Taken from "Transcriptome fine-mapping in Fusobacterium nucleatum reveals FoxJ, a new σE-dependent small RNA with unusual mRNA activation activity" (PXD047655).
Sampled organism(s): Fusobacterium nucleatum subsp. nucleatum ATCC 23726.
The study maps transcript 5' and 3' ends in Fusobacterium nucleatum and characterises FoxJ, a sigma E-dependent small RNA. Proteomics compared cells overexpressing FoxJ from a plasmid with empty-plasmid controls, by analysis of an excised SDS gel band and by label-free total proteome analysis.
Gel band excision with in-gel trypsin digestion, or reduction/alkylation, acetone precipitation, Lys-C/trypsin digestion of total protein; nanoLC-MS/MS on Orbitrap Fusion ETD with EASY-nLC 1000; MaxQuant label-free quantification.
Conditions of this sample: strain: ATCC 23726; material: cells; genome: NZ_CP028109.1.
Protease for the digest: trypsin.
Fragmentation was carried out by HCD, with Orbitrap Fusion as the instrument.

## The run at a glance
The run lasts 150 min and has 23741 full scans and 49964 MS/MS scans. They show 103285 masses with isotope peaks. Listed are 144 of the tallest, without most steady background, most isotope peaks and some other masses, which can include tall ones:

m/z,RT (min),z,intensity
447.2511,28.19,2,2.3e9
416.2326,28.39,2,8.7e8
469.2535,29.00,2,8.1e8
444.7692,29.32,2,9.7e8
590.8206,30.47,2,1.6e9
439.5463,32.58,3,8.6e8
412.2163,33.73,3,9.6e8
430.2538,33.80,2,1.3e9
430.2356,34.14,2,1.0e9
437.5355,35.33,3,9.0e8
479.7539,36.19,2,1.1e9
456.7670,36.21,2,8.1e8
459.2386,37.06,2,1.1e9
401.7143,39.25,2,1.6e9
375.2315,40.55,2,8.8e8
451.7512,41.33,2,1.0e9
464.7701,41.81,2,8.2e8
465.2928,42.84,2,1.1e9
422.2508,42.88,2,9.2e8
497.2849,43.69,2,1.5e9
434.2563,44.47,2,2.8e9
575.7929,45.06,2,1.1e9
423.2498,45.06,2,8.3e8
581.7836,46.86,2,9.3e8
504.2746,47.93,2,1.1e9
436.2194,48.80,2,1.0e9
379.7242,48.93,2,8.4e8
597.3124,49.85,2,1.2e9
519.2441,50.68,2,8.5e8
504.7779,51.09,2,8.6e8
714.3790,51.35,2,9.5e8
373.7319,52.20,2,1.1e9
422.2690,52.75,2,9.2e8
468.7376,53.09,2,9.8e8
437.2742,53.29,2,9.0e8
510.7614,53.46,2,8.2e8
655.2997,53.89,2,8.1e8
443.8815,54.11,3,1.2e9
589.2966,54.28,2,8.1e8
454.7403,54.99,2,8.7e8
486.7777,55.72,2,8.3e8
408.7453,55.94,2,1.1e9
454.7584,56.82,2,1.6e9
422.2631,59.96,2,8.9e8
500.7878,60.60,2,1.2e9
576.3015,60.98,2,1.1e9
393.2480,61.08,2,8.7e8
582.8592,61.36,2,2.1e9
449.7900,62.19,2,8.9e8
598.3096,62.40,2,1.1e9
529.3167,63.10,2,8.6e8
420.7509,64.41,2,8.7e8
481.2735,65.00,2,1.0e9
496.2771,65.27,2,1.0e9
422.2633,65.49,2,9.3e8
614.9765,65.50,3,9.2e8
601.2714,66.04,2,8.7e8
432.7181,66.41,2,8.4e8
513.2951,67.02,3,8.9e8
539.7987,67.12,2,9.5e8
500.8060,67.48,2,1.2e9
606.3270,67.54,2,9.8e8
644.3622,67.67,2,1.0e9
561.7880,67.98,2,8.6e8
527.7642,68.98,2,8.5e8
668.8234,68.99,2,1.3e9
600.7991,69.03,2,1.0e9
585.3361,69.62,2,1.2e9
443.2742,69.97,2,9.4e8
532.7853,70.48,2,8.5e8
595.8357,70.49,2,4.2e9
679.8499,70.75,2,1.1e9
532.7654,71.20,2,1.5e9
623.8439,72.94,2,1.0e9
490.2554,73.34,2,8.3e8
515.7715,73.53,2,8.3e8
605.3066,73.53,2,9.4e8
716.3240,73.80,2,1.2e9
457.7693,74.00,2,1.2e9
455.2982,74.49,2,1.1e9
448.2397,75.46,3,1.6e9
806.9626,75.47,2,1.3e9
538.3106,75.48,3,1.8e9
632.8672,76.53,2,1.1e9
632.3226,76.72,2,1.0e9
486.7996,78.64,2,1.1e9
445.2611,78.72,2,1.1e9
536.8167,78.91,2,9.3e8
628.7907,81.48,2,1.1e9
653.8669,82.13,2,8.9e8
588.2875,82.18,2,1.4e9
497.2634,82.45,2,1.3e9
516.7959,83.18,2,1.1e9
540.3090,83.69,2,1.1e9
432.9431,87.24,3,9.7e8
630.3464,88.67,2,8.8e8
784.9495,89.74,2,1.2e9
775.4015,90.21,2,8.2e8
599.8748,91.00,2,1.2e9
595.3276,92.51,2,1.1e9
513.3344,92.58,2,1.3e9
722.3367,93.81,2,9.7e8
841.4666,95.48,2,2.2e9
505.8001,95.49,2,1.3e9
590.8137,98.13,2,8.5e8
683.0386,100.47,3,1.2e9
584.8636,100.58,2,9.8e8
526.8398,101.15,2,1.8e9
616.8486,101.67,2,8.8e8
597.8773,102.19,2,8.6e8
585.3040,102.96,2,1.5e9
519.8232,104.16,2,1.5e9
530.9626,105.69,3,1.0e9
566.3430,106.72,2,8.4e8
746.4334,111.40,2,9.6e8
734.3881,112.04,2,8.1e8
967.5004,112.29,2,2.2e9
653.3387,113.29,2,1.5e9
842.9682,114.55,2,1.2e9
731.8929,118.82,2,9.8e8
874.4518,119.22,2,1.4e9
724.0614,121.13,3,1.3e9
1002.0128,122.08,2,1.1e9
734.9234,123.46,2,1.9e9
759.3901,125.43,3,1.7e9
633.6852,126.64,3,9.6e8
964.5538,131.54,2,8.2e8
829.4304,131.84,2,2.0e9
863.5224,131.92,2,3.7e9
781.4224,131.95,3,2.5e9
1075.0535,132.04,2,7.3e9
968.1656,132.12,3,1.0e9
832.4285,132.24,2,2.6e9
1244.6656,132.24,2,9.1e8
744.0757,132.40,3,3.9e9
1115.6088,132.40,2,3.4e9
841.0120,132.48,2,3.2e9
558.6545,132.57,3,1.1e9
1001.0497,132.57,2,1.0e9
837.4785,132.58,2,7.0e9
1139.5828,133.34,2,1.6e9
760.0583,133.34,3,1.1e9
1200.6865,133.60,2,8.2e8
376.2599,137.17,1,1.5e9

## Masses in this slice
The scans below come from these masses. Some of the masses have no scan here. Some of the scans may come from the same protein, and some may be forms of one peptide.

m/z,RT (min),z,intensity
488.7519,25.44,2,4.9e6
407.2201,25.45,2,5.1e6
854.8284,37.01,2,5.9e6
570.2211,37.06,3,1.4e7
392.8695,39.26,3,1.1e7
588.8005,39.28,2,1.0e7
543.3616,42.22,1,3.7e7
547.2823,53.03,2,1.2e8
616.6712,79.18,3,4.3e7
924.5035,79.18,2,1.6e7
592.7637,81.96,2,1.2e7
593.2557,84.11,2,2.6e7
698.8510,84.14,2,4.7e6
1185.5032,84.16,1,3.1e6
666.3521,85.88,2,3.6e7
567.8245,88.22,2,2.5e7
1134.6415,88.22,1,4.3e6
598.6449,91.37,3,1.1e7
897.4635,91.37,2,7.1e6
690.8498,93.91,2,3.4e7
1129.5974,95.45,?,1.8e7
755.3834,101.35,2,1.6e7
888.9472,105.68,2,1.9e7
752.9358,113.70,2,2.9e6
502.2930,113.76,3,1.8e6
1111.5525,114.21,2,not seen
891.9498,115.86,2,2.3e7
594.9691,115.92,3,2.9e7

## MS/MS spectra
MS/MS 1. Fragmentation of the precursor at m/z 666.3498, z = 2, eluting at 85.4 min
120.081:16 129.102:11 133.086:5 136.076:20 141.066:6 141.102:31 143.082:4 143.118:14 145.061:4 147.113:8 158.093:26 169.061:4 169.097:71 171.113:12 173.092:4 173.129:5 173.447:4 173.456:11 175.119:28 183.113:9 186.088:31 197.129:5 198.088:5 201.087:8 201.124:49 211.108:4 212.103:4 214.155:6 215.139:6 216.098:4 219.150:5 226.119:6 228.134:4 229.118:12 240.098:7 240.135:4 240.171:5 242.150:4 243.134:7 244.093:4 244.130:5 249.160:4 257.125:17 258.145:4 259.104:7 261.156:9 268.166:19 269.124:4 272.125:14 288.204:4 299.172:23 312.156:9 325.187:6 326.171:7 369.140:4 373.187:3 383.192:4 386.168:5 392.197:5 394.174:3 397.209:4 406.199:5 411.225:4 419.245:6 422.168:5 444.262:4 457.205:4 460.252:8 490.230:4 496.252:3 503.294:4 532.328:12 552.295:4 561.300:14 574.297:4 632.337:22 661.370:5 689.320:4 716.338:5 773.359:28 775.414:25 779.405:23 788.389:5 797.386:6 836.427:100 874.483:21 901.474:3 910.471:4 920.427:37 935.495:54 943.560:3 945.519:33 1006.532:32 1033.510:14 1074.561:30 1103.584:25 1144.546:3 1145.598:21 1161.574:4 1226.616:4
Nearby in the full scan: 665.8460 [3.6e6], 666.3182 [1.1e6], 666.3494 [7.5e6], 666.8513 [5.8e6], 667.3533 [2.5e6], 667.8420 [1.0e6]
Call: DIPAVGFATGVER - confident
Source protein: Histidine--tRNA ligase (hisS, Q8RGJ5)
What each peak is: 120.081 immonium F, 158.093 y(1)-NH3, 175.119 y(1), 201.124 a(2), 211.108 b(2)-H2O, 228.134 internal AVG, 229.118 b(2), 240.135 internal TGV-H2O, 258.145 internal TGV, 268.166 internal PAV, 325.187 internal PAVG, 326.171 b(3), 397.209 b(4), 460.252 y(4), 552.295 y(11)^2, 561.300 y(5), 632.337 y(6), 779.405 y(7), 836.427 y(8), 935.495 y(9), 1006.532 y(10), 1103.584 y(11)
Likely also present: NAAEAVNELMIR, charge 2, m/z 665.84; its peaks: 186.088 b(2), 257.125 b(3), 288.204 y(2), 386.168 b(4), 419.245 y(3), 457.205 b(5), 532.328 y(4), 661.370 y(5), 775.414 y(6), 874.483 y(7), 945.519 y(8), 1074.561 y(9), 1145.598 y(10)

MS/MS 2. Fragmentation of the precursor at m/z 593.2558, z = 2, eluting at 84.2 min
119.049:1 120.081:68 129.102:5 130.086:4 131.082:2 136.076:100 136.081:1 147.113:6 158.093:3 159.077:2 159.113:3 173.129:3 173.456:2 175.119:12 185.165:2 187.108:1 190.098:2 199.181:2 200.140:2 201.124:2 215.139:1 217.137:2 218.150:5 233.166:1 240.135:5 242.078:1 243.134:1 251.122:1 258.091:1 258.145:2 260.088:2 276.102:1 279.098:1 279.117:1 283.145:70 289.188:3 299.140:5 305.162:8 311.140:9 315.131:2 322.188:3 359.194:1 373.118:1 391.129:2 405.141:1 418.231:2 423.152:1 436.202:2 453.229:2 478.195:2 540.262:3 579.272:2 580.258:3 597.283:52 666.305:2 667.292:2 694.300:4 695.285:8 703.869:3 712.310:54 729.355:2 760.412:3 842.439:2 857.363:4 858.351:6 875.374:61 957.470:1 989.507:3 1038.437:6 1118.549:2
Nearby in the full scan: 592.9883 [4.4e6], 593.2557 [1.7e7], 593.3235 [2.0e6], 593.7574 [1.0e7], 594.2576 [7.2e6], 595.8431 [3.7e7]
Call: FYYN[Deamidated]GSMFR - confident
Source protein: Histidine--tRNA ligase (hisS, Q8RGJ5)
What each peak is: 120.081 immonium F, 136.076 immonium Y, 158.093 y(1)-NH3, 175.119 y(1), 242.078 internal N[Deamidated]GS-H2O, 251.122 internal MF-CO, 258.091 internal GSM-H2O, 260.088 internal N[Deamidated]GS, 276.102 internal GSM, 279.098 internal YN[Deamidated], 279.117 internal MF, 283.145 a(2), 305.162 y(2)-NH3, 311.140 b(2), 322.188 y(2), 391.129 internal N[Deamidated]GSM, 423.152 internal YN[Deamidated]GS, 436.202 y(3)-NH3, 453.229 y(3), 540.262 y(4), 579.272 y(5)-H2O, 580.258 y(5)-NH3, 597.283 y(5), 694.300 y(6)-H2O, 695.285 y(6)-NH3, 712.310 y(6), 857.363 y(7)-H2O, 858.351 y(7)-NH3, 875.374 y(7), 1038.437 y(8)

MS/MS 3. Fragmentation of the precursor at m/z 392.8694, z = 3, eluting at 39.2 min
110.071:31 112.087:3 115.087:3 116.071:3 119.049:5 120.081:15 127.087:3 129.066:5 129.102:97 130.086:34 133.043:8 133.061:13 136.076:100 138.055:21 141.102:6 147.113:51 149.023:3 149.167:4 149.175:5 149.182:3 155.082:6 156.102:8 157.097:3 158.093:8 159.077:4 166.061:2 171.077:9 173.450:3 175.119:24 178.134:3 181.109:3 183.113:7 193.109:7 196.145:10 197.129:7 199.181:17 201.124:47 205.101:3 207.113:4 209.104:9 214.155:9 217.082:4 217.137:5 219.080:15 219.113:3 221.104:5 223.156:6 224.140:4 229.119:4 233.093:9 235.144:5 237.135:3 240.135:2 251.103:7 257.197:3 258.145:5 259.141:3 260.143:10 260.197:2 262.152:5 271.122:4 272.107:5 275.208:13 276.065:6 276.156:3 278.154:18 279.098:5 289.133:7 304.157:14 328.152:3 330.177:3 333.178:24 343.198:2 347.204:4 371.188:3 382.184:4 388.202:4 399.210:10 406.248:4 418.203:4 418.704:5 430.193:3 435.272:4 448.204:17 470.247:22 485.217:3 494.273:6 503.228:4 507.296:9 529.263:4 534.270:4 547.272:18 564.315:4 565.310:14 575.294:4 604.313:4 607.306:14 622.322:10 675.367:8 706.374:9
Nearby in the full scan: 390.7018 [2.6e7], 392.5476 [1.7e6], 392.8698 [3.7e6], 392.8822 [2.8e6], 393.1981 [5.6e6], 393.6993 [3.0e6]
Call: LLDC[Carbamidomethyl]KVDGEK - confident
Source protein: Histidine--tRNA ligase (hisS, Q8RGJ5)
What each peak is: 129.102 y(1)-H2O, 130.086 y(1)-NH3, 133.043 immonium C(cam), 147.113 y(1), 199.181 a(2), 258.145 y(2)-H2O, 276.156 y(2), 333.178 y(3), 418.203 y(7)^2, 430.193 y(4)-H2O, 448.204 y(4), 529.263 y(5)-H2O, 547.272 y(5), 675.367 y(6)

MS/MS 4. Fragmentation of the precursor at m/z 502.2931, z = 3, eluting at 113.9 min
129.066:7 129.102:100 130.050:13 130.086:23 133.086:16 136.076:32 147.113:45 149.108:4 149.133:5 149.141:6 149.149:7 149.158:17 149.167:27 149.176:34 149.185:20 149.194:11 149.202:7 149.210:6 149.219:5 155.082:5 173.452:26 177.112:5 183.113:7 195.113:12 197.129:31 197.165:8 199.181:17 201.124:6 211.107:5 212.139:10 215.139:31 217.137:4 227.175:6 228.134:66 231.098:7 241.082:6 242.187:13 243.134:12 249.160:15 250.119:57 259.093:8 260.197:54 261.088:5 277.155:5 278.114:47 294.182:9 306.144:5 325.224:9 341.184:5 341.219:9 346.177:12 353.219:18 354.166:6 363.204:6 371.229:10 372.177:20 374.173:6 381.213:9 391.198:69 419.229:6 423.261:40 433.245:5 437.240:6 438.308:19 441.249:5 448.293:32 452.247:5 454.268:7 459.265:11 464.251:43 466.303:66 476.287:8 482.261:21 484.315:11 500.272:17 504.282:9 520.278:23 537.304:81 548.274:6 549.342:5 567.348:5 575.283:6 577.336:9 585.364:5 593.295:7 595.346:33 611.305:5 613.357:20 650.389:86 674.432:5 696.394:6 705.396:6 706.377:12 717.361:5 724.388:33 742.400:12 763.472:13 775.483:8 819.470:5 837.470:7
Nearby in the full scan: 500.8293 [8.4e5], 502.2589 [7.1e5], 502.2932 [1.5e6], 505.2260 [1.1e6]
Call: EIKIEEIINYIK - confident
Source protein: Histidine--tRNA ligase (hisS, Q8RGJ5)
What each peak is: 129.102 y(1)-H2O, 130.086 y(1)-NH3, 136.076 immonium Y, 147.113 y(1), 177.112 b(3)-H2O^2, 215.139 a(2), 242.187 y(2)-H2O, 243.134 b(2), 260.197 y(2), 341.219 internal IIN, 353.219 b(3)-H2O, 354.166 internal IEE-H2O, 371.229 b(3), 372.177 internal IEE, 391.198 internal INY, 423.261 y(3), 466.303 b(4)-H2O, 484.315 b(4), 500.272 internal KIEE, 504.282 internal IINY, 520.278 y(4)-NH3, 537.304 y(4), 585.364 a(5), 595.346 b(5)-H2O, 613.357 b(5), 650.389 y(5), 724.388 b(6)-H2O, 742.400 b(6), 763.472 y(6), 837.470 b(7)-H2O

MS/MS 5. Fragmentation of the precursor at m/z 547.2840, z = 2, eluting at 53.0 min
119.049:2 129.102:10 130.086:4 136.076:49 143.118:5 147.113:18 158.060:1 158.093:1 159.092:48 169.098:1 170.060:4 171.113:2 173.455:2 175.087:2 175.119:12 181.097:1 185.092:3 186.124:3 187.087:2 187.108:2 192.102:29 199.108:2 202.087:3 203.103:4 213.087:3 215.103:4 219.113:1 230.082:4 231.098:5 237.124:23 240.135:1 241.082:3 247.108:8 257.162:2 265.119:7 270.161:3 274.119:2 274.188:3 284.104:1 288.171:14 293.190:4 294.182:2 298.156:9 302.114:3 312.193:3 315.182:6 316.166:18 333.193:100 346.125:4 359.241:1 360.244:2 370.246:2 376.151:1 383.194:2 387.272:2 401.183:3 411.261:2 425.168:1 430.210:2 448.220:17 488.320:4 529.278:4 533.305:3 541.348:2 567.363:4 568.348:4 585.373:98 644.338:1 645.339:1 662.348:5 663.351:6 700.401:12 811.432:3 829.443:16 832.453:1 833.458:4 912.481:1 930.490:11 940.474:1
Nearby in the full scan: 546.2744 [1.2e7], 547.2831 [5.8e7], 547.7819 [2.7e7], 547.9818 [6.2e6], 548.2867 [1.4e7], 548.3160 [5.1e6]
Call: YTEDPTLVR - probable
Source protein: Histidine--tRNA ligase (hisS, Q8RGJ5)
What each peak is: 136.076 immonium Y, 158.093 y(1)-NH3, 171.113 internal PT-CO, 175.119 y(1), 181.097 internal PT-H2O, 185.092 internal DP-CO, 199.108 internal PT, 203.103 internal TE-CO, 213.087 internal DP, 231.098 internal TE, 237.124 a(2), 247.108 b(2)-H2O, 257.162 y(2)-NH3, 265.119 b(2), 274.188 y(2), 293.190 y(5)^2, 294.182 internal PTL-H2O, 312.193 internal PTL, 346.125 internal TED, 370.246 y(3)-NH3, 376.151 b(3)-H2O, 387.272 y(3), 411.261 internal PTLV, 488.320 y(4), 567.363 y(5)-H2O, 568.348 y(5)-NH3, 585.373 y(5), 700.401 y(6), 811.432 y(7)-H2O, 829.443 y(7), 912.481 y(8)-H2O, 930.490 y(8)

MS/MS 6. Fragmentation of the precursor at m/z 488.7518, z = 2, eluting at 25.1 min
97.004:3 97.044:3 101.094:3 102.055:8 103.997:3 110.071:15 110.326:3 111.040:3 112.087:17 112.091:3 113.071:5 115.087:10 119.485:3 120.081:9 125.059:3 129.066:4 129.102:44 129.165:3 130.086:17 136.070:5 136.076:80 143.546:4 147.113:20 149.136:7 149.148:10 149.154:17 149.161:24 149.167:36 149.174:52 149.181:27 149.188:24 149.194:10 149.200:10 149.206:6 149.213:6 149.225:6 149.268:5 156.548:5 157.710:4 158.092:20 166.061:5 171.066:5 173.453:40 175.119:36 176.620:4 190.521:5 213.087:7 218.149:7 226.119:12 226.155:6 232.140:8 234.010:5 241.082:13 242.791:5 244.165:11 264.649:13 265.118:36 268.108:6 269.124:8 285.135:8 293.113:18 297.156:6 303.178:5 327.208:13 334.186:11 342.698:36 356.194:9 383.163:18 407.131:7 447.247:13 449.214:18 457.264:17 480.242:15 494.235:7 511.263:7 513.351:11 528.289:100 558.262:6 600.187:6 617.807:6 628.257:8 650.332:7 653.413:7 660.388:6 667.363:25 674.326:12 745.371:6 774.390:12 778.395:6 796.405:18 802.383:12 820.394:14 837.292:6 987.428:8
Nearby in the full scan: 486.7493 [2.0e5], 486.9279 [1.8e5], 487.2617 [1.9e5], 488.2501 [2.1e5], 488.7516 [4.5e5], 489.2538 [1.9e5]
Call: YERPQAGR - confident
Source protein: Histidine--tRNA ligase (hisS, Q8RGJ5)
What each peak is: 102.055 immonium E, 112.087 immonium R-NH3, 136.076 immonium Y, 158.092 y(1)-NH3, 175.119 y(1), 232.140 y(2), 264.649 y(5)^2, 265.118 a(2), 293.113 b(2), 297.156 internal PQA, 303.178 y(3), 334.186 y(6)-NH3^2, 342.698 y(6)^2, 449.214 b(3), 480.242 p-NH3^2, 511.263 y(5)-NH3, 528.289 y(5), 667.363 y(6)-NH3, 674.326 b(5), 774.390 a(7), 796.405 y(7)-NH3, 802.383 b(7)

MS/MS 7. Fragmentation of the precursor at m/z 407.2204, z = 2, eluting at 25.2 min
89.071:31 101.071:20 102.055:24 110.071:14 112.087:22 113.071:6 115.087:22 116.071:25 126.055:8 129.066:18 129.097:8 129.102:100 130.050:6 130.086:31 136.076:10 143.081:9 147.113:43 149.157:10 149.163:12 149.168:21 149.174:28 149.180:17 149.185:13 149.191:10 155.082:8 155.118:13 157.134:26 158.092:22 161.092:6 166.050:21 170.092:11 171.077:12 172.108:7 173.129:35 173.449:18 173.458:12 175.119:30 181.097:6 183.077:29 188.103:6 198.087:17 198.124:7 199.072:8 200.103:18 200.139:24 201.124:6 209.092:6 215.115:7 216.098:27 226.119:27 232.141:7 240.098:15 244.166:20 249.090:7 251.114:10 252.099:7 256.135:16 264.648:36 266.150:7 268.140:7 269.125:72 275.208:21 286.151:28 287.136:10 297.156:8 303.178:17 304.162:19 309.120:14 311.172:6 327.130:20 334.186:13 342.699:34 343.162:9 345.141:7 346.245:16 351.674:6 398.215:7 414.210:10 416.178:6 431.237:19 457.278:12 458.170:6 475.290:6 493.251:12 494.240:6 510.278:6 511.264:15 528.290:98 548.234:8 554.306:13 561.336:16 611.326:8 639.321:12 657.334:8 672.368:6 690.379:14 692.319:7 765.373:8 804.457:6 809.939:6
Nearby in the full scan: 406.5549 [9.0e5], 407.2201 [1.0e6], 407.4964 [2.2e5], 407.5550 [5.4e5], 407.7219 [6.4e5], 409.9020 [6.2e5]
Against scan 6, this peptide measures about 163.06 Da lighter. The two peak together, so the shorter may have broken off the longer in the ion source. The peaks in common include scan 6's y(1), y(2), y(3), y(5), y(5)^2 and y(6)^2. Moved by the same mass: scan 6's b(3) to 286.151 (b(2) here), b(5) to 511.264 (b(4) here), b(7) to 639.321 (b(6) here).
Call: ERPQAGR - confident
Source protein: Histidine--tRNA ligase (hisS, Q8RGJ5)
What each peak is: 101.071 immonium Q, 102.055 a(1), 112.087 immonium R-NH3, 158.092 y(1)-NH3, 175.119 y(1), 215.115 y(2)-NH3, 232.141 y(2), 256.135 b(4)^2, 264.648 y(5)^2, 268.140 b(2)-H2O, 269.125 b(2)-NH3, 286.151 b(2), 297.156 internal PQA, 303.178 y(3), 334.186 y(6)-NH3^2, 342.699 y(6)^2, 398.215 p-H2O^2, 414.210 y(4)-NH3, 431.237 y(4), 493.251 b(4)-H2O, 494.240 b(4)-NH3, 511.264 b(4), 528.290 y(5), 611.326 a(6), 639.321 b(6)

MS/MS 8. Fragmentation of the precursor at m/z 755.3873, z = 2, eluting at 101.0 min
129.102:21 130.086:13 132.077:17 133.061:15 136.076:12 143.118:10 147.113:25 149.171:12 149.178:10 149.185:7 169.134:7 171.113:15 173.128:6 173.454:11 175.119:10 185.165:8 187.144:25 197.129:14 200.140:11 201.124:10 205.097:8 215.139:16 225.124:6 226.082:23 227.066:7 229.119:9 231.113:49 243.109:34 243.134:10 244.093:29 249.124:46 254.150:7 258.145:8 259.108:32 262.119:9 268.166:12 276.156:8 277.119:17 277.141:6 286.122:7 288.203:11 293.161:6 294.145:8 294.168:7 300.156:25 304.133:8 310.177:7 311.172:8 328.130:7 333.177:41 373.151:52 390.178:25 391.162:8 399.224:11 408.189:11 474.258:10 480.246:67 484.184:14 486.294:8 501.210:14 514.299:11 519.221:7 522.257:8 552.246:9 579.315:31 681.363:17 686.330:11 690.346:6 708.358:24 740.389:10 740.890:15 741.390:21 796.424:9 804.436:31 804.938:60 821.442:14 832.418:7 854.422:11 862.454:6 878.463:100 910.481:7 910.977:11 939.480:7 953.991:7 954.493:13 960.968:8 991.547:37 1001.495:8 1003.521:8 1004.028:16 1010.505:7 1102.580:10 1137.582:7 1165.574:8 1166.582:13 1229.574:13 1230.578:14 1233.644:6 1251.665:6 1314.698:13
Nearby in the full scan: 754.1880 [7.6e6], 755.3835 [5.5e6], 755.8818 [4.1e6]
Call: EFNQIGLEVFGEK - confident
Source protein: Histidine--tRNA ligase (hisS, Q8RGJ5)
What each peak is: 129.102 y(1)-H2O, 130.086 y(1)-NH3, 147.113 y(1), 249.124 a(2), 258.145 y(2)-H2O, 259.108 b(2)-H2O, 276.156 y(2), 277.119 b(2), 300.156 internal GLE, 333.177 y(3), 373.151 b(3)-H2O, 390.178 internal FNQ, 391.162 b(3), 399.224 internal GLEV, 480.246 y(4), 501.210 b(4)-H2O, 519.221 b(4), 579.315 y(5), 690.346 y(6)-H2O, 708.358 y(6), 821.442 y(7), 878.463 y(8), 991.547 y(9), 1102.580 y(10)-NH3, 1233.644 y(11)

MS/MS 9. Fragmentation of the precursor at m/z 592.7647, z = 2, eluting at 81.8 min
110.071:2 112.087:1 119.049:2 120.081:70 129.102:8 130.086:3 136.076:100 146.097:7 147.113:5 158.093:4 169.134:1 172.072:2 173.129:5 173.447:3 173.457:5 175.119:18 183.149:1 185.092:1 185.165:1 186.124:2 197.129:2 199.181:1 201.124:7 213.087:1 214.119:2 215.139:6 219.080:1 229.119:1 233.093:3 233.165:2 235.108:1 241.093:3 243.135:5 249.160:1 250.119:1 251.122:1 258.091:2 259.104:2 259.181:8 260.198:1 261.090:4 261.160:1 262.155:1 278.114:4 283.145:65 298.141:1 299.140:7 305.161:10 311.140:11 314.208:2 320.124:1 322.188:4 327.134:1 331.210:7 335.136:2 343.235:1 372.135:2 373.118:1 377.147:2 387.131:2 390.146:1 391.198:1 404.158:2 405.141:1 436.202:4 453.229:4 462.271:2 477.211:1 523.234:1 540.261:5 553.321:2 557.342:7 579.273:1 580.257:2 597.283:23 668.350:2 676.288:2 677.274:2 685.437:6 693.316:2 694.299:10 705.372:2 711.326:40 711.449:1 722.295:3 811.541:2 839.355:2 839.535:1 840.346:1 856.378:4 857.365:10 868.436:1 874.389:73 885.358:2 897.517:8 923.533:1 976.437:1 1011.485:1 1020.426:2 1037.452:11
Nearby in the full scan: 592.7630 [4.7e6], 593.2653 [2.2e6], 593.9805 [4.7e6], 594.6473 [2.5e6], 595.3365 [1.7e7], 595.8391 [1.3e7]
Relative to scan 2, this peptide measures about 0.98 Da lighter. The peaks in common include that scan's b(2), y(1), y(2), y(3), y(4) and y(5). Moved by the same mass: scan 2's y(6) to 711.326, y(7) to 874.389, y(8) to 1037.452.
Call: FYYNGSMFR - confident
Source protein: Histidine--tRNA ligase (hisS, Q8RGJ5)
What each peak is: 112.087 immonium R-NH3, 120.081 immonium F, 136.076 immonium Y, 158.093 y(1)-NH3, 172.072 internal NG, 175.119 y(1), 219.080 internal SM, 241.093 internal NGS-H2O, 250.119 internal YN-CO, 259.104 internal NGS, 278.114 internal YN, 283.145 a(2), 299.140 internal YY-CO, 305.161 y(2)-NH3, 311.140 b(2), 322.188 y(2), 327.134 internal YY, 335.136 internal YNG, 390.146 internal NGSM, 436.202 y(3)-NH3, 453.229 y(3), 523.234 y(4)-NH3, 540.261 y(4), 579.273 y(5)-H2O, 580.257 y(5)-NH3, 597.283 y(5), 693.316 y(6)-H2O, 694.299 y(6)-NH3, 711.326 y(6), 856.378 y(7)-H2O, 857.365 y(7)-NH3, 874.389 y(7), 1020.426 y(8)-NH3, 1037.452 y(8)

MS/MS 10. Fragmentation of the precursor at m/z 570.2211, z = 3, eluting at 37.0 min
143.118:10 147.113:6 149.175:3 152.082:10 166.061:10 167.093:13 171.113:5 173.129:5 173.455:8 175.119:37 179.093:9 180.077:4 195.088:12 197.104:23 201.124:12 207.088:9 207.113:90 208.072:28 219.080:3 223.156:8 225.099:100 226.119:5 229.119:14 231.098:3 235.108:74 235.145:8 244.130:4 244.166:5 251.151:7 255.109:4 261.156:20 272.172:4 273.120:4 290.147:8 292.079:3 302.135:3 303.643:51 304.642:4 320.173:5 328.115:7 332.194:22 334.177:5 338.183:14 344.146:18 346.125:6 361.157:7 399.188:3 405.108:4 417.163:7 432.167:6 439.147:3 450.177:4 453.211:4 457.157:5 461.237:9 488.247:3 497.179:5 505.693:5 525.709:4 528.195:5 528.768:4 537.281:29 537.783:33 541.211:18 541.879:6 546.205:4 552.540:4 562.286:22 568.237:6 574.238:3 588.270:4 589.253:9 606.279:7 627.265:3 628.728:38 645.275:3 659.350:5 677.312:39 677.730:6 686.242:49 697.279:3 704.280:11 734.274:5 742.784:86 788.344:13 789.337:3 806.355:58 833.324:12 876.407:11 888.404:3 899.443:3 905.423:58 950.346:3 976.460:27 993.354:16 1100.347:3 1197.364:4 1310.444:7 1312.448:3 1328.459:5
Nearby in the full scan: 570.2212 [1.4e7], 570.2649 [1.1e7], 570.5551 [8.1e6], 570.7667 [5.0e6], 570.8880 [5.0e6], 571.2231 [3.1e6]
Call: SHLDDMC[Carbamidomethyl]EDC[Carbamidomethyl]RDR - confident
Source protein: Histidine--tRNA ligase (hisS, Q8RGJ5)
What each peak is: 175.119 y(1), 197.104 a(2), 207.088 b(2)-H2O, 225.099 b(2), 273.120 y(2)-NH3, 290.147 y(2), 303.643 y(4)^2, 320.173 b(3)-H2O, 338.183 b(3), 344.146 internal LDD, 361.157 y(5)^2, 405.108 internal C[Carbamidomethyl]ED, 417.163 y(6)-NH3^2, 432.167 internal DC[Carbamidomethyl]R, 453.211 b(4), 497.179 y(7)-NH3^2, 505.693 y(7)^2, 541.211 y(12)^3, 568.237 b(5), 588.270 y(4)-H2O, 589.253 y(4)-NH3, 606.279 y(4), 628.728 y(9)^2, 677.730 y(10)-NH3^2, 686.242 y(10)^2, 704.280 y(5)-NH3, 734.274 y(11)-NH3^2, 742.784 y(11)^2, 833.324 y(6)-NH3, 993.354 y(7)-NH3
Likely also present: YAVEDTEANK, charge 2, m/z 570.27; its peaks: 147.113 y(1), 235.108 b(2), 261.156 y(2), 332.194 y(3), 334.177 b(3), 461.237 y(4), 562.286 y(5), 677.312 y(6), 806.355 y(7), 905.423 y(8), 976.460 y(9)

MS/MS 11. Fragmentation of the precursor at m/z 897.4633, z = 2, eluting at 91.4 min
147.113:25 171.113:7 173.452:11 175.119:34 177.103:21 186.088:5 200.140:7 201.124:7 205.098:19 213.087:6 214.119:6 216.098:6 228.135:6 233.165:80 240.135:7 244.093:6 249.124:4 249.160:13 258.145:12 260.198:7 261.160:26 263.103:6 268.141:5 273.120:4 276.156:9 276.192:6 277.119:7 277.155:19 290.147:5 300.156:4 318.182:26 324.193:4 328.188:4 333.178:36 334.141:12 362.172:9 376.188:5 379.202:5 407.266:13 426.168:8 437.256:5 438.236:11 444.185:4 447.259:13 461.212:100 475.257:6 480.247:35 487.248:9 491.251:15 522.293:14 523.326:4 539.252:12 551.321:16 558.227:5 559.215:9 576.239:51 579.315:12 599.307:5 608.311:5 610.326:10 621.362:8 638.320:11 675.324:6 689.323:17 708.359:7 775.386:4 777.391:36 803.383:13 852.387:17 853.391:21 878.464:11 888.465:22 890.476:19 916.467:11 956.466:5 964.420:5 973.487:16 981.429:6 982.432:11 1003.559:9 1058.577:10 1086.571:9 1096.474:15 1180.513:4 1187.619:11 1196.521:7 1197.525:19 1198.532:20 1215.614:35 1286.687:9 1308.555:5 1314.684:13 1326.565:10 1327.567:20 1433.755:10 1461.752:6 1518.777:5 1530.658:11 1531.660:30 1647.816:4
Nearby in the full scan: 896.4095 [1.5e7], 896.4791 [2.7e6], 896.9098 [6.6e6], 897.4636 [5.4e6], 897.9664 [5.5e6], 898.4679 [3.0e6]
Relative to scan 8, this peptide measures about 284.15 Da heavier. Shared peaks include that scan's y(1), y(2), y(3), y(4), y(5), y(6) and y(8). Moved by the same mass: that scan's b(3) to 675.324 (b(5) here), b(4) to 803.383 (b(6) here).
Call: QREFNQIGLEVFGEK - confident
Source protein: Histidine--tRNA ligase (hisS, Q8RGJ5)
What each peak is: 147.113 y(1), 258.145 y(2)-H2O, 268.141 b(2)-NH3, 276.156 y(2), 300.156 internal GLE, 333.178 y(3), 334.141 internal FGE, 376.188 internal EVF, 480.247 y(4), 487.248 b(8)^2, 579.315 y(5), 599.307 b(10)-H2O^2, 608.311 b(10)^2, 675.324 b(5), 708.359 y(6), 775.386 a(6), 803.383 b(6), 878.464 y(8), 888.465 p-H2O^2, 916.467 b(7), 956.466 b(8)-NH3, 973.487 b(8), 1058.577 a(9), 1086.571 b(9), 1187.619 a(10), 1215.614 b(10), 1286.687 a(11), 1314.684 b(11), 1433.755 a(12), 1461.752 b(12), 1518.777 b(13), 1647.816 b(14)

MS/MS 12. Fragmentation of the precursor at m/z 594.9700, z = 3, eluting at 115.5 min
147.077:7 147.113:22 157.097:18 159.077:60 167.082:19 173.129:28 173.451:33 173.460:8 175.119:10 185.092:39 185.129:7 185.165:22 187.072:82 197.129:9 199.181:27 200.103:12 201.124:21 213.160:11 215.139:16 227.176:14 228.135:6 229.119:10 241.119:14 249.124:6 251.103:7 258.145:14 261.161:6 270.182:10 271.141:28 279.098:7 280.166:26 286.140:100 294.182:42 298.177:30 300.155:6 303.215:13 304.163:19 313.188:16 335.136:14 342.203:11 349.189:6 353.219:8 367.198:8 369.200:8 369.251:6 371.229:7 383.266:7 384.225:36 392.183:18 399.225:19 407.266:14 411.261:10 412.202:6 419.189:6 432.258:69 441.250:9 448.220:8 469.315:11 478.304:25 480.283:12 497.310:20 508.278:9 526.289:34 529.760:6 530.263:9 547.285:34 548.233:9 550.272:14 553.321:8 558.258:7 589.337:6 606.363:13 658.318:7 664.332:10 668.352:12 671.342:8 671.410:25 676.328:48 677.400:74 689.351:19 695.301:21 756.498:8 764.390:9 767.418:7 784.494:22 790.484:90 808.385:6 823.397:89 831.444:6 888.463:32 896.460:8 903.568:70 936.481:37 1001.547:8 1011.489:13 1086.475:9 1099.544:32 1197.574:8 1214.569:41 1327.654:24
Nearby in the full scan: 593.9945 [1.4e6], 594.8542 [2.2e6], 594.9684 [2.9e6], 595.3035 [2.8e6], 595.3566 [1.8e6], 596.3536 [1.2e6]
Call: SAPSIIDYLFEDERK - confident
Source protein: Histidine--tRNA ligase (hisS, Q8RGJ5)
What each peak is: 147.113 y(1), 159.077 b(2), 228.135 a(3), 280.166 internal PSI-H2O, 298.177 internal PSI, 303.215 y(2), 342.203 internal IID, 392.183 internal IDY, 411.261 internal PSII, 412.202 y(6)^2, 432.258 y(3), 526.289 internal PSIID, 530.263 y(4)-NH3, 547.285 y(4), 550.272 y(8)^2, 658.318 y(5)-H2O, 664.332 y(10)^2, 676.328 y(5), 689.351 internal PSIIDY, 764.390 y(12)^2, 823.397 y(6), 936.481 y(7), 1099.544 y(8), 1214.569 y(9), 1327.654 y(10)
Likely also present: DAVIIAQALFK, charge 2, m/z 594.85; its peaks: 187.072 b(2), 286.140 b(3), 294.182 y(2), 399.225 b(4), 407.266 y(3), 478.304 y(4), 606.363 y(5), 677.400 y(6), 790.484 y(7), 903.568 y(8)

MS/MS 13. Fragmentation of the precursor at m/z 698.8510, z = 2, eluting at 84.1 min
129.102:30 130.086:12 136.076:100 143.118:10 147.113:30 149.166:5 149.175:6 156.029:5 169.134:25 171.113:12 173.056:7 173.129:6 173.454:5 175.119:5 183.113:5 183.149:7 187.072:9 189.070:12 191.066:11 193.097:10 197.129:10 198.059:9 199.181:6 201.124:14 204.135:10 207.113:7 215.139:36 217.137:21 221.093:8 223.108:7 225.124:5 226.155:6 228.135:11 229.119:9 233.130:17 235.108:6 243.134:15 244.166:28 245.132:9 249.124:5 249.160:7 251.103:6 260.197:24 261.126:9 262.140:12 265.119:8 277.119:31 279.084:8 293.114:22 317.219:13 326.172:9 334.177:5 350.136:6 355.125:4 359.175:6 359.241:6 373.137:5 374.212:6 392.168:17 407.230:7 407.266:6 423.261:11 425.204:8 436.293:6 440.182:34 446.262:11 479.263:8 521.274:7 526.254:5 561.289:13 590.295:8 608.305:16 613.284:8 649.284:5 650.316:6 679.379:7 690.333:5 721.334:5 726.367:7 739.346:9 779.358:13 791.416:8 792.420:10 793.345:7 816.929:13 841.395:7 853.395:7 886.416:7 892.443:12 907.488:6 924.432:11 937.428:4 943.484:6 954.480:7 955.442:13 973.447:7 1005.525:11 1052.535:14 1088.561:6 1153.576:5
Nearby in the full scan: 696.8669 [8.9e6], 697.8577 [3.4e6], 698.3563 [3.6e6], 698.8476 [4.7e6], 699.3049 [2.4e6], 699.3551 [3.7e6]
Call: IMM[Oxidation]LLEENYPK - likely; IM[Oxidation]MLLEENYPK - unlikely
Too few site-determining ions to place the modification firmly.
Source protein: Histidine--tRNA ligase (hisS, Q8RGJ5)
What each peak is, taking the likeliest candidate: 129.102 y(1)-H2O, 130.086 y(1)-NH3, 136.076 immonium Y, 147.113 y(1), 217.137 a(2), 226.155 y(2)-H2O, 244.166 y(2), 245.132 b(2), 355.125 internal EEN-H2O, 373.137 internal EEN, 374.212 internal M[Oxidation]LL, 392.168 b(3), 407.230 y(3), 521.274 y(4), 650.316 y(5), 690.333 p-NH3^2, 779.358 y(6), 892.443 y(7), 973.447 b(8)-NH3, 1005.525 y(8), 1088.561 y(9)-CH4SO

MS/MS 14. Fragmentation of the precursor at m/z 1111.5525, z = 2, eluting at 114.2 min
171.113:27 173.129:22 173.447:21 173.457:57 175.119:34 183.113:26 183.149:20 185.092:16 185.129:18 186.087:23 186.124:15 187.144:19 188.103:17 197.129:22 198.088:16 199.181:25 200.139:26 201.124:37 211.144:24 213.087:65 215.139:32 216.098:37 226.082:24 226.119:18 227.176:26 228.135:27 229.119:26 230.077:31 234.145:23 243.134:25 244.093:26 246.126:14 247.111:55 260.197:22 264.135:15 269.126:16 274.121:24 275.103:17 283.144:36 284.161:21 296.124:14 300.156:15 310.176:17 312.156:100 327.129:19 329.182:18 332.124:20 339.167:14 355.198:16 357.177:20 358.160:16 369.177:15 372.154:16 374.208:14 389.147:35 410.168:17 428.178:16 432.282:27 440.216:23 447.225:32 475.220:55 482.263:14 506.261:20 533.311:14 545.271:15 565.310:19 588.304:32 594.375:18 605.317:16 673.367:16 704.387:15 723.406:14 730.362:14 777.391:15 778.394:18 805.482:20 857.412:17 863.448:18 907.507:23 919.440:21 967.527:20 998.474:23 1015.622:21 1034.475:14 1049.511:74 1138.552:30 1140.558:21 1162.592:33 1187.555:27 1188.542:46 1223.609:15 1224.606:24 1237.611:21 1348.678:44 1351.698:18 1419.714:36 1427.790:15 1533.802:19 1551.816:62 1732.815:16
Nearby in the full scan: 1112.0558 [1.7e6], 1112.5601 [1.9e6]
Call: NTPDVYIAWLGENTSETALK - probable
Source protein: Histidine--tRNA ligase (hisS, Q8RGJ5)
What each peak is: 188.103 a(2), 198.088 b(2)-H2O, 216.098 b(2), 260.197 y(2), 296.124 b(3)-NH3, 410.168 b(4)-H2O, 428.178 b(4), 432.282 y(4), 857.412 b(8)-NH3, 863.448 y(8), 1049.511 y(10), 1162.592 y(11), 1348.678 y(12), 1419.714 y(13)

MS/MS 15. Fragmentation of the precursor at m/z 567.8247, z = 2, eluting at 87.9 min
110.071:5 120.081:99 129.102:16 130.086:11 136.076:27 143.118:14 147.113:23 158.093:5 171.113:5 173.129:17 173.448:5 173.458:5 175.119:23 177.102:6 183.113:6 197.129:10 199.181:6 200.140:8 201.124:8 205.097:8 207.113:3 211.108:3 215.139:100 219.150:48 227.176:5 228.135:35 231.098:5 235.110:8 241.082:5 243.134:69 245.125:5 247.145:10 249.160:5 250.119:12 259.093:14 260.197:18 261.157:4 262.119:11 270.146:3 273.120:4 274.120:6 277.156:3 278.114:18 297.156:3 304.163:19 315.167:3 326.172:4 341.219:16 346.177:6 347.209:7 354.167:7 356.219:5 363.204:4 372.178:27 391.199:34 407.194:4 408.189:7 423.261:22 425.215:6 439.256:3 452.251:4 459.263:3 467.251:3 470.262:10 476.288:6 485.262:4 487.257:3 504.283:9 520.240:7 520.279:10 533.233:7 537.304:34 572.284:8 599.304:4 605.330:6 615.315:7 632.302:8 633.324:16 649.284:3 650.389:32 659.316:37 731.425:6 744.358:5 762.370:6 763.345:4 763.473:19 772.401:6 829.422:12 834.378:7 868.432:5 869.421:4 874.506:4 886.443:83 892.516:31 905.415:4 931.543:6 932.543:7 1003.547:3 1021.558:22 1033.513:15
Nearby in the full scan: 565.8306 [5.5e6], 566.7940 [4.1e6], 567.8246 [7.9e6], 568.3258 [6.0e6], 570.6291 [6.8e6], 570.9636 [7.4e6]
Against scan 4, the neutral mass is about 370.22 Da lighter. Recurring here: that scan's y(1), y(2), y(3), y(4), y(5) and y(6). Moved by the same mass: scan 4's b(5) to 243.134 (b(2) here), b(6) to 372.178 (b(3) here).
Call: IEEIINYIK - confident
Source protein: Histidine--tRNA ligase (hisS, Q8RGJ5)
What each peak is: 129.102 y(1)-H2O, 130.086 y(1)-NH3, 136.076 immonium Y, 147.113 y(1), 215.139 a(2), 243.134 b(2), 260.197 y(2), 341.219 internal IIN, 354.167 b(3)-H2O, 356.219 internal EII, 372.178 b(3), 391.199 internal INY, 423.261 y(3), 467.251 b(4)-H2O, 470.262 internal EIIN, 485.262 b(4), 504.283 internal IINY, 520.279 y(4)-NH3, 537.304 y(4), 650.389 y(5), 763.473 y(6), 874.506 y(7)-H2O, 892.516 y(7), 1003.547 y(8)-H2O, 1021.558 y(8)
Likely also present: VFGGISFYSR, charge 2, m/z 566.79; its peaks: 175.119 y(1), 247.145 b(2), 425.215 y(3), 572.284 y(4), 659.316 y(5), 772.401 y(6), 829.422 y(7), 886.443 y(8), 1033.513 y(9)

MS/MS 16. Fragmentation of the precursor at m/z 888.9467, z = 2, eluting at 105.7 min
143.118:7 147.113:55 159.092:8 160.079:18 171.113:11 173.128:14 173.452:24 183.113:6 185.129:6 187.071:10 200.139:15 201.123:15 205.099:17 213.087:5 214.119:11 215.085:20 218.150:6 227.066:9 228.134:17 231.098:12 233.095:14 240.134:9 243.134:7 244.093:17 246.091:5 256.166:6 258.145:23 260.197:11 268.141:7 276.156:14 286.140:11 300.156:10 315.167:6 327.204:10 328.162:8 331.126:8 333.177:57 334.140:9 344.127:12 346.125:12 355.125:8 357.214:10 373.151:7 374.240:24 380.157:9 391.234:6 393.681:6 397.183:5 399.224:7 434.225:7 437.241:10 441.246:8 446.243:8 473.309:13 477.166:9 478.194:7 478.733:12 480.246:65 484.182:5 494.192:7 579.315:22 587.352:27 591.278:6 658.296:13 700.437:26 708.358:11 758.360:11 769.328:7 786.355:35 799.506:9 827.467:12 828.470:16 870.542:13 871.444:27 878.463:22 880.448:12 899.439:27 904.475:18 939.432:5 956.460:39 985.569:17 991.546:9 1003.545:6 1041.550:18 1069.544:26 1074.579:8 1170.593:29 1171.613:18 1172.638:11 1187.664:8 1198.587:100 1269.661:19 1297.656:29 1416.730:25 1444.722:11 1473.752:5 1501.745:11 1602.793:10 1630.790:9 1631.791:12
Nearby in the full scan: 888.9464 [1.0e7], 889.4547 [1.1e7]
Relative to scan 11, the neutral mass is about 17.03 Da lighter. The peaks in common include that scan's y(1), y(2), y(3), y(4), y(5), y(6) and y(8). Shifted by that mass, divided by the ion's charge: scan 11's b(5) to 658.296, b(6) to 786.355, b(7) to 899.439, b(8) to 956.460, b(8)^2 to 478.733.
Call: [Gln->pyro-Glu]-QREFNQIGLEVFGEK - confident
Source protein: Histidine--tRNA ligase (hisS, Q8RGJ5)
What each peak is: 143.118 internal IG-CO, 147.113 y(1), 171.113 internal IG, 187.071 internal GE, 205.099 internal FG, 243.134 internal LE, 258.145 y(2)-H2O, 268.141 b(2), 276.156 y(2), 300.156 internal GLE, 315.167 y(3)-H2O, 333.177 y(3), 334.140 internal FGE, 380.157 b(3)-NH3, 397.183 b(3), 399.224 internal GLEV, 478.733 b(8)^2, 480.246 y(4), 579.315 y(5), 591.278 b(10)-NH3^2, 658.296 b(5), 708.358 y(6), 758.360 a(6), 769.328 b(6)-NH3, 786.355 b(6), 871.444 a(7), 878.463 y(8), 899.439 b(7), 939.432 b(8)-NH3, 956.460 b(8), 991.546 y(9), 1041.550 a(9), 1069.544 b(9), 1170.593 a(10), 1198.587 b(10), 1269.661 a(11), 1297.656 b(11), 1416.730 a(12), 1444.722 b(12), 1473.752 a(13), 1501.745 b(13), 1602.793 a(14), 1630.790 b(14), 1631.791 b(14) M+1

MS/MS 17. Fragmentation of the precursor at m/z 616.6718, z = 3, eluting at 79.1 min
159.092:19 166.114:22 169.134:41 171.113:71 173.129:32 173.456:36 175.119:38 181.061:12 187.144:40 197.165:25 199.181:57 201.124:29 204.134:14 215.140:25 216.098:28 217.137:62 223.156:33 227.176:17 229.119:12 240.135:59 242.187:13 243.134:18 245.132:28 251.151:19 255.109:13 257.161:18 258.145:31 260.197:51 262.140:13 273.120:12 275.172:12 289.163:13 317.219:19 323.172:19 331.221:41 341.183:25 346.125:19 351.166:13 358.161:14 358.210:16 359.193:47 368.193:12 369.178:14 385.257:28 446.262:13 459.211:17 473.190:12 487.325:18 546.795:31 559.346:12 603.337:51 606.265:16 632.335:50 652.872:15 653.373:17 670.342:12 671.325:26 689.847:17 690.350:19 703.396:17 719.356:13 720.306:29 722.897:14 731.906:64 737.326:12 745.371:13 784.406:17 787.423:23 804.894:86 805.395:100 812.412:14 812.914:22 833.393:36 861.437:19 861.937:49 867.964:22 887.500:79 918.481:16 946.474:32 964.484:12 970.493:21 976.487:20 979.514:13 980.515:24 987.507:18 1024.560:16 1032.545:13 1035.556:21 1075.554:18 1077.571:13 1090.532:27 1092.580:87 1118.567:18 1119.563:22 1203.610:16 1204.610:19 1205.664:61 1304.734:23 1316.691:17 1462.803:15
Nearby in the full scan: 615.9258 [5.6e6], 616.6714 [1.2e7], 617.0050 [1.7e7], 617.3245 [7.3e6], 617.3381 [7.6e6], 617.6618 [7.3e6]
Call: LGSQGTVLGGGRYDNLLK - confident
Source protein: Histidine--tRNA ligase (hisS, Q8RGJ5)
What each peak is: 171.113 b(2), 187.144 y(3)^2, 240.135 b(3)-H2O, 242.187 y(2)-H2O, 255.109 internal GSQ-H2O, 258.145 b(3), 260.197 y(2), 273.120 internal GSQ, 368.193 b(4)-H2O, 369.178 b(4)-NH3, 487.325 y(4), 546.795 y(10)^2, 603.337 y(11)^2, 652.872 y(12)^2, 653.373 y(12)^2 M+1, 703.396 y(13)^2, 722.897 y(14)-H2O^2, 731.906 y(14)^2, 787.423 y(15)-NH3^2, 867.964 y(17)^2, 1035.556 y(9), 1075.554 y(10)-NH3, 1092.580 y(10), 1205.664 y(11), 1304.734 y(12), 1462.803 y(14)

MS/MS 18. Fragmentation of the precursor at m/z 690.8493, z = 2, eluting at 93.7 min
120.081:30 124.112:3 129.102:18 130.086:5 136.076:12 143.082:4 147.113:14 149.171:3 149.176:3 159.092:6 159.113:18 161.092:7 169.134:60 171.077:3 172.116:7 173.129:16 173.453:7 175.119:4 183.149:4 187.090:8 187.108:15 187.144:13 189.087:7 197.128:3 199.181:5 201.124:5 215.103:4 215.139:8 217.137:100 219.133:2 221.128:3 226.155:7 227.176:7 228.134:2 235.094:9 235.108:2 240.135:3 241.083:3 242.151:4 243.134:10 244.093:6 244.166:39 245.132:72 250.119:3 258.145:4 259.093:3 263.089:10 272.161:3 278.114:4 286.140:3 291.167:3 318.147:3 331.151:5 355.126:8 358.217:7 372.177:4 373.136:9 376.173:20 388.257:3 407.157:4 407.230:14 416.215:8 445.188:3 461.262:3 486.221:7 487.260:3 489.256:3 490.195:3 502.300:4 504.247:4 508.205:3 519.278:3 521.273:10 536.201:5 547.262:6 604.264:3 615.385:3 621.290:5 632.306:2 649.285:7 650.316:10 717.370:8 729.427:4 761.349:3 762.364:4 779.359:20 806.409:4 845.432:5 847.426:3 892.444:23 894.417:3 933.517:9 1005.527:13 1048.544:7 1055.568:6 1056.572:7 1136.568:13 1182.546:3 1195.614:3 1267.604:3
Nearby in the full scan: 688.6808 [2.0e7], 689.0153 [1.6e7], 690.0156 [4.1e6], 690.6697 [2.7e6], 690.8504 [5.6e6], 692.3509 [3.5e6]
Call: IMMLLEENYPK - confident
Source protein: Histidine--tRNA ligase (hisS, Q8RGJ5)
What each peak is: 129.102 y(1)-H2O, 130.086 y(1)-NH3, 136.076 immonium Y, 147.113 y(1), 199.181 internal LL-CO, 215.139 internal LE-CO, 217.137 a(2), 226.155 y(2)-H2O, 227.176 internal LL, 235.094 internal MM-CO, 241.083 internal EE-H2O, 243.134 internal LE, 244.093 internal EN, 244.166 y(2), 245.132 b(2), 250.119 internal NY-CO, 259.093 internal EE, 263.089 internal MM, 278.114 internal NY, 355.126 internal EEN-H2O, 358.217 internal MLL, 372.177 internal LEE, 373.136 internal EEN, 376.173 b(3), 407.157 internal ENY, 407.230 y(3), 461.262 a(4), 486.221 internal LEEN, 487.260 internal MLLE, 489.256 b(4), 504.247 y(4)-NH3, 521.273 y(4), 536.201 internal EENY, 632.306 y(5)-H2O, 650.316 y(5), 761.349 y(6)-H2O, 779.359 y(6), 892.444 y(7), 1005.527 y(8), 1136.568 y(9), 1267.604 y(10)

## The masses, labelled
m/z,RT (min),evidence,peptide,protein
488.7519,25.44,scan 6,YERPQAGR,hisS
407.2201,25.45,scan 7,ERPQAGR,hisS
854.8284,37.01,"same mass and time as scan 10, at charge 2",SHLDDMC[Carbamidomethyl]EDC[Carbamidomethyl]RDR,hisS
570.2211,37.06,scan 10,SHLDDMC[Carbamidomethyl]EDC[Carbamidomethyl]RDR,hisS
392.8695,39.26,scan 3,LLDC[Carbamidomethyl]KVDGEK,hisS
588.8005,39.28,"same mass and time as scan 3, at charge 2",LLDC[Carbamidomethyl]KVDGEK,hisS
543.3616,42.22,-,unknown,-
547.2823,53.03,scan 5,YTEDPTLVR,hisS
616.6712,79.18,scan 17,LGSQGTVLGGGRYDNLLK,hisS
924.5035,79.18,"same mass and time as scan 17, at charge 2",LGSQGTVLGGGRYDNLLK,hisS
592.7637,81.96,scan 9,FYYNGSMFR,hisS
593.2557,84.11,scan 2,FYYN[Deamidated]GSMFR,hisS
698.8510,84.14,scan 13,IMM[Oxidation]LLEENYPK (site uncertain),hisS
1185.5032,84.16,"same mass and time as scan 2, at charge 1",FYYN[Deamidated]GSMFR,hisS
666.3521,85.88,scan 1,DIPAVGFATGVER,hisS
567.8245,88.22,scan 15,IEEIINYIK,hisS
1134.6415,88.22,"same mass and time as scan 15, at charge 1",IEEIINYIK,hisS
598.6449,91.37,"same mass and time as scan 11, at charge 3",QREFNQIGLEVFGEK,hisS
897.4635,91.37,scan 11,QREFNQIGLEVFGEK,hisS
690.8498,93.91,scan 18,IMMLLEENYPK,hisS
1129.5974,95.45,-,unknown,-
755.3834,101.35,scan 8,EFNQIGLEVFGEK,hisS
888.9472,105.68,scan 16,[Gln->pyro-Glu]-QREFNQIGLEVFGEK,hisS
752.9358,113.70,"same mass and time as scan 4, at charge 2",EIKIEEIINYIK,hisS
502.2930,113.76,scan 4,EIKIEEIINYIK,hisS
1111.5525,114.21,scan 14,NTPDVYIAWLGENTSETALK,hisS
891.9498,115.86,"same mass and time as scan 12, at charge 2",SAPSIIDYLFEDERK,hisS
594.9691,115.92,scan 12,SAPSIIDYLFEDERK,hisS

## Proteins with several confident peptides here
- Scans 1, 2, 3, 4, 5, 6, 7, 8, 9, 10, 11, 12, 13, 14, 15, 16, 17 and 18: 15 peptides of Histidine--tRNA ligase (hisS, Q8RGJ5). These scans cover residues 105-136, 186-198, 206-215, 220-234, 250-258, 275-292, 298-341 and 402-413 of its 413 residues.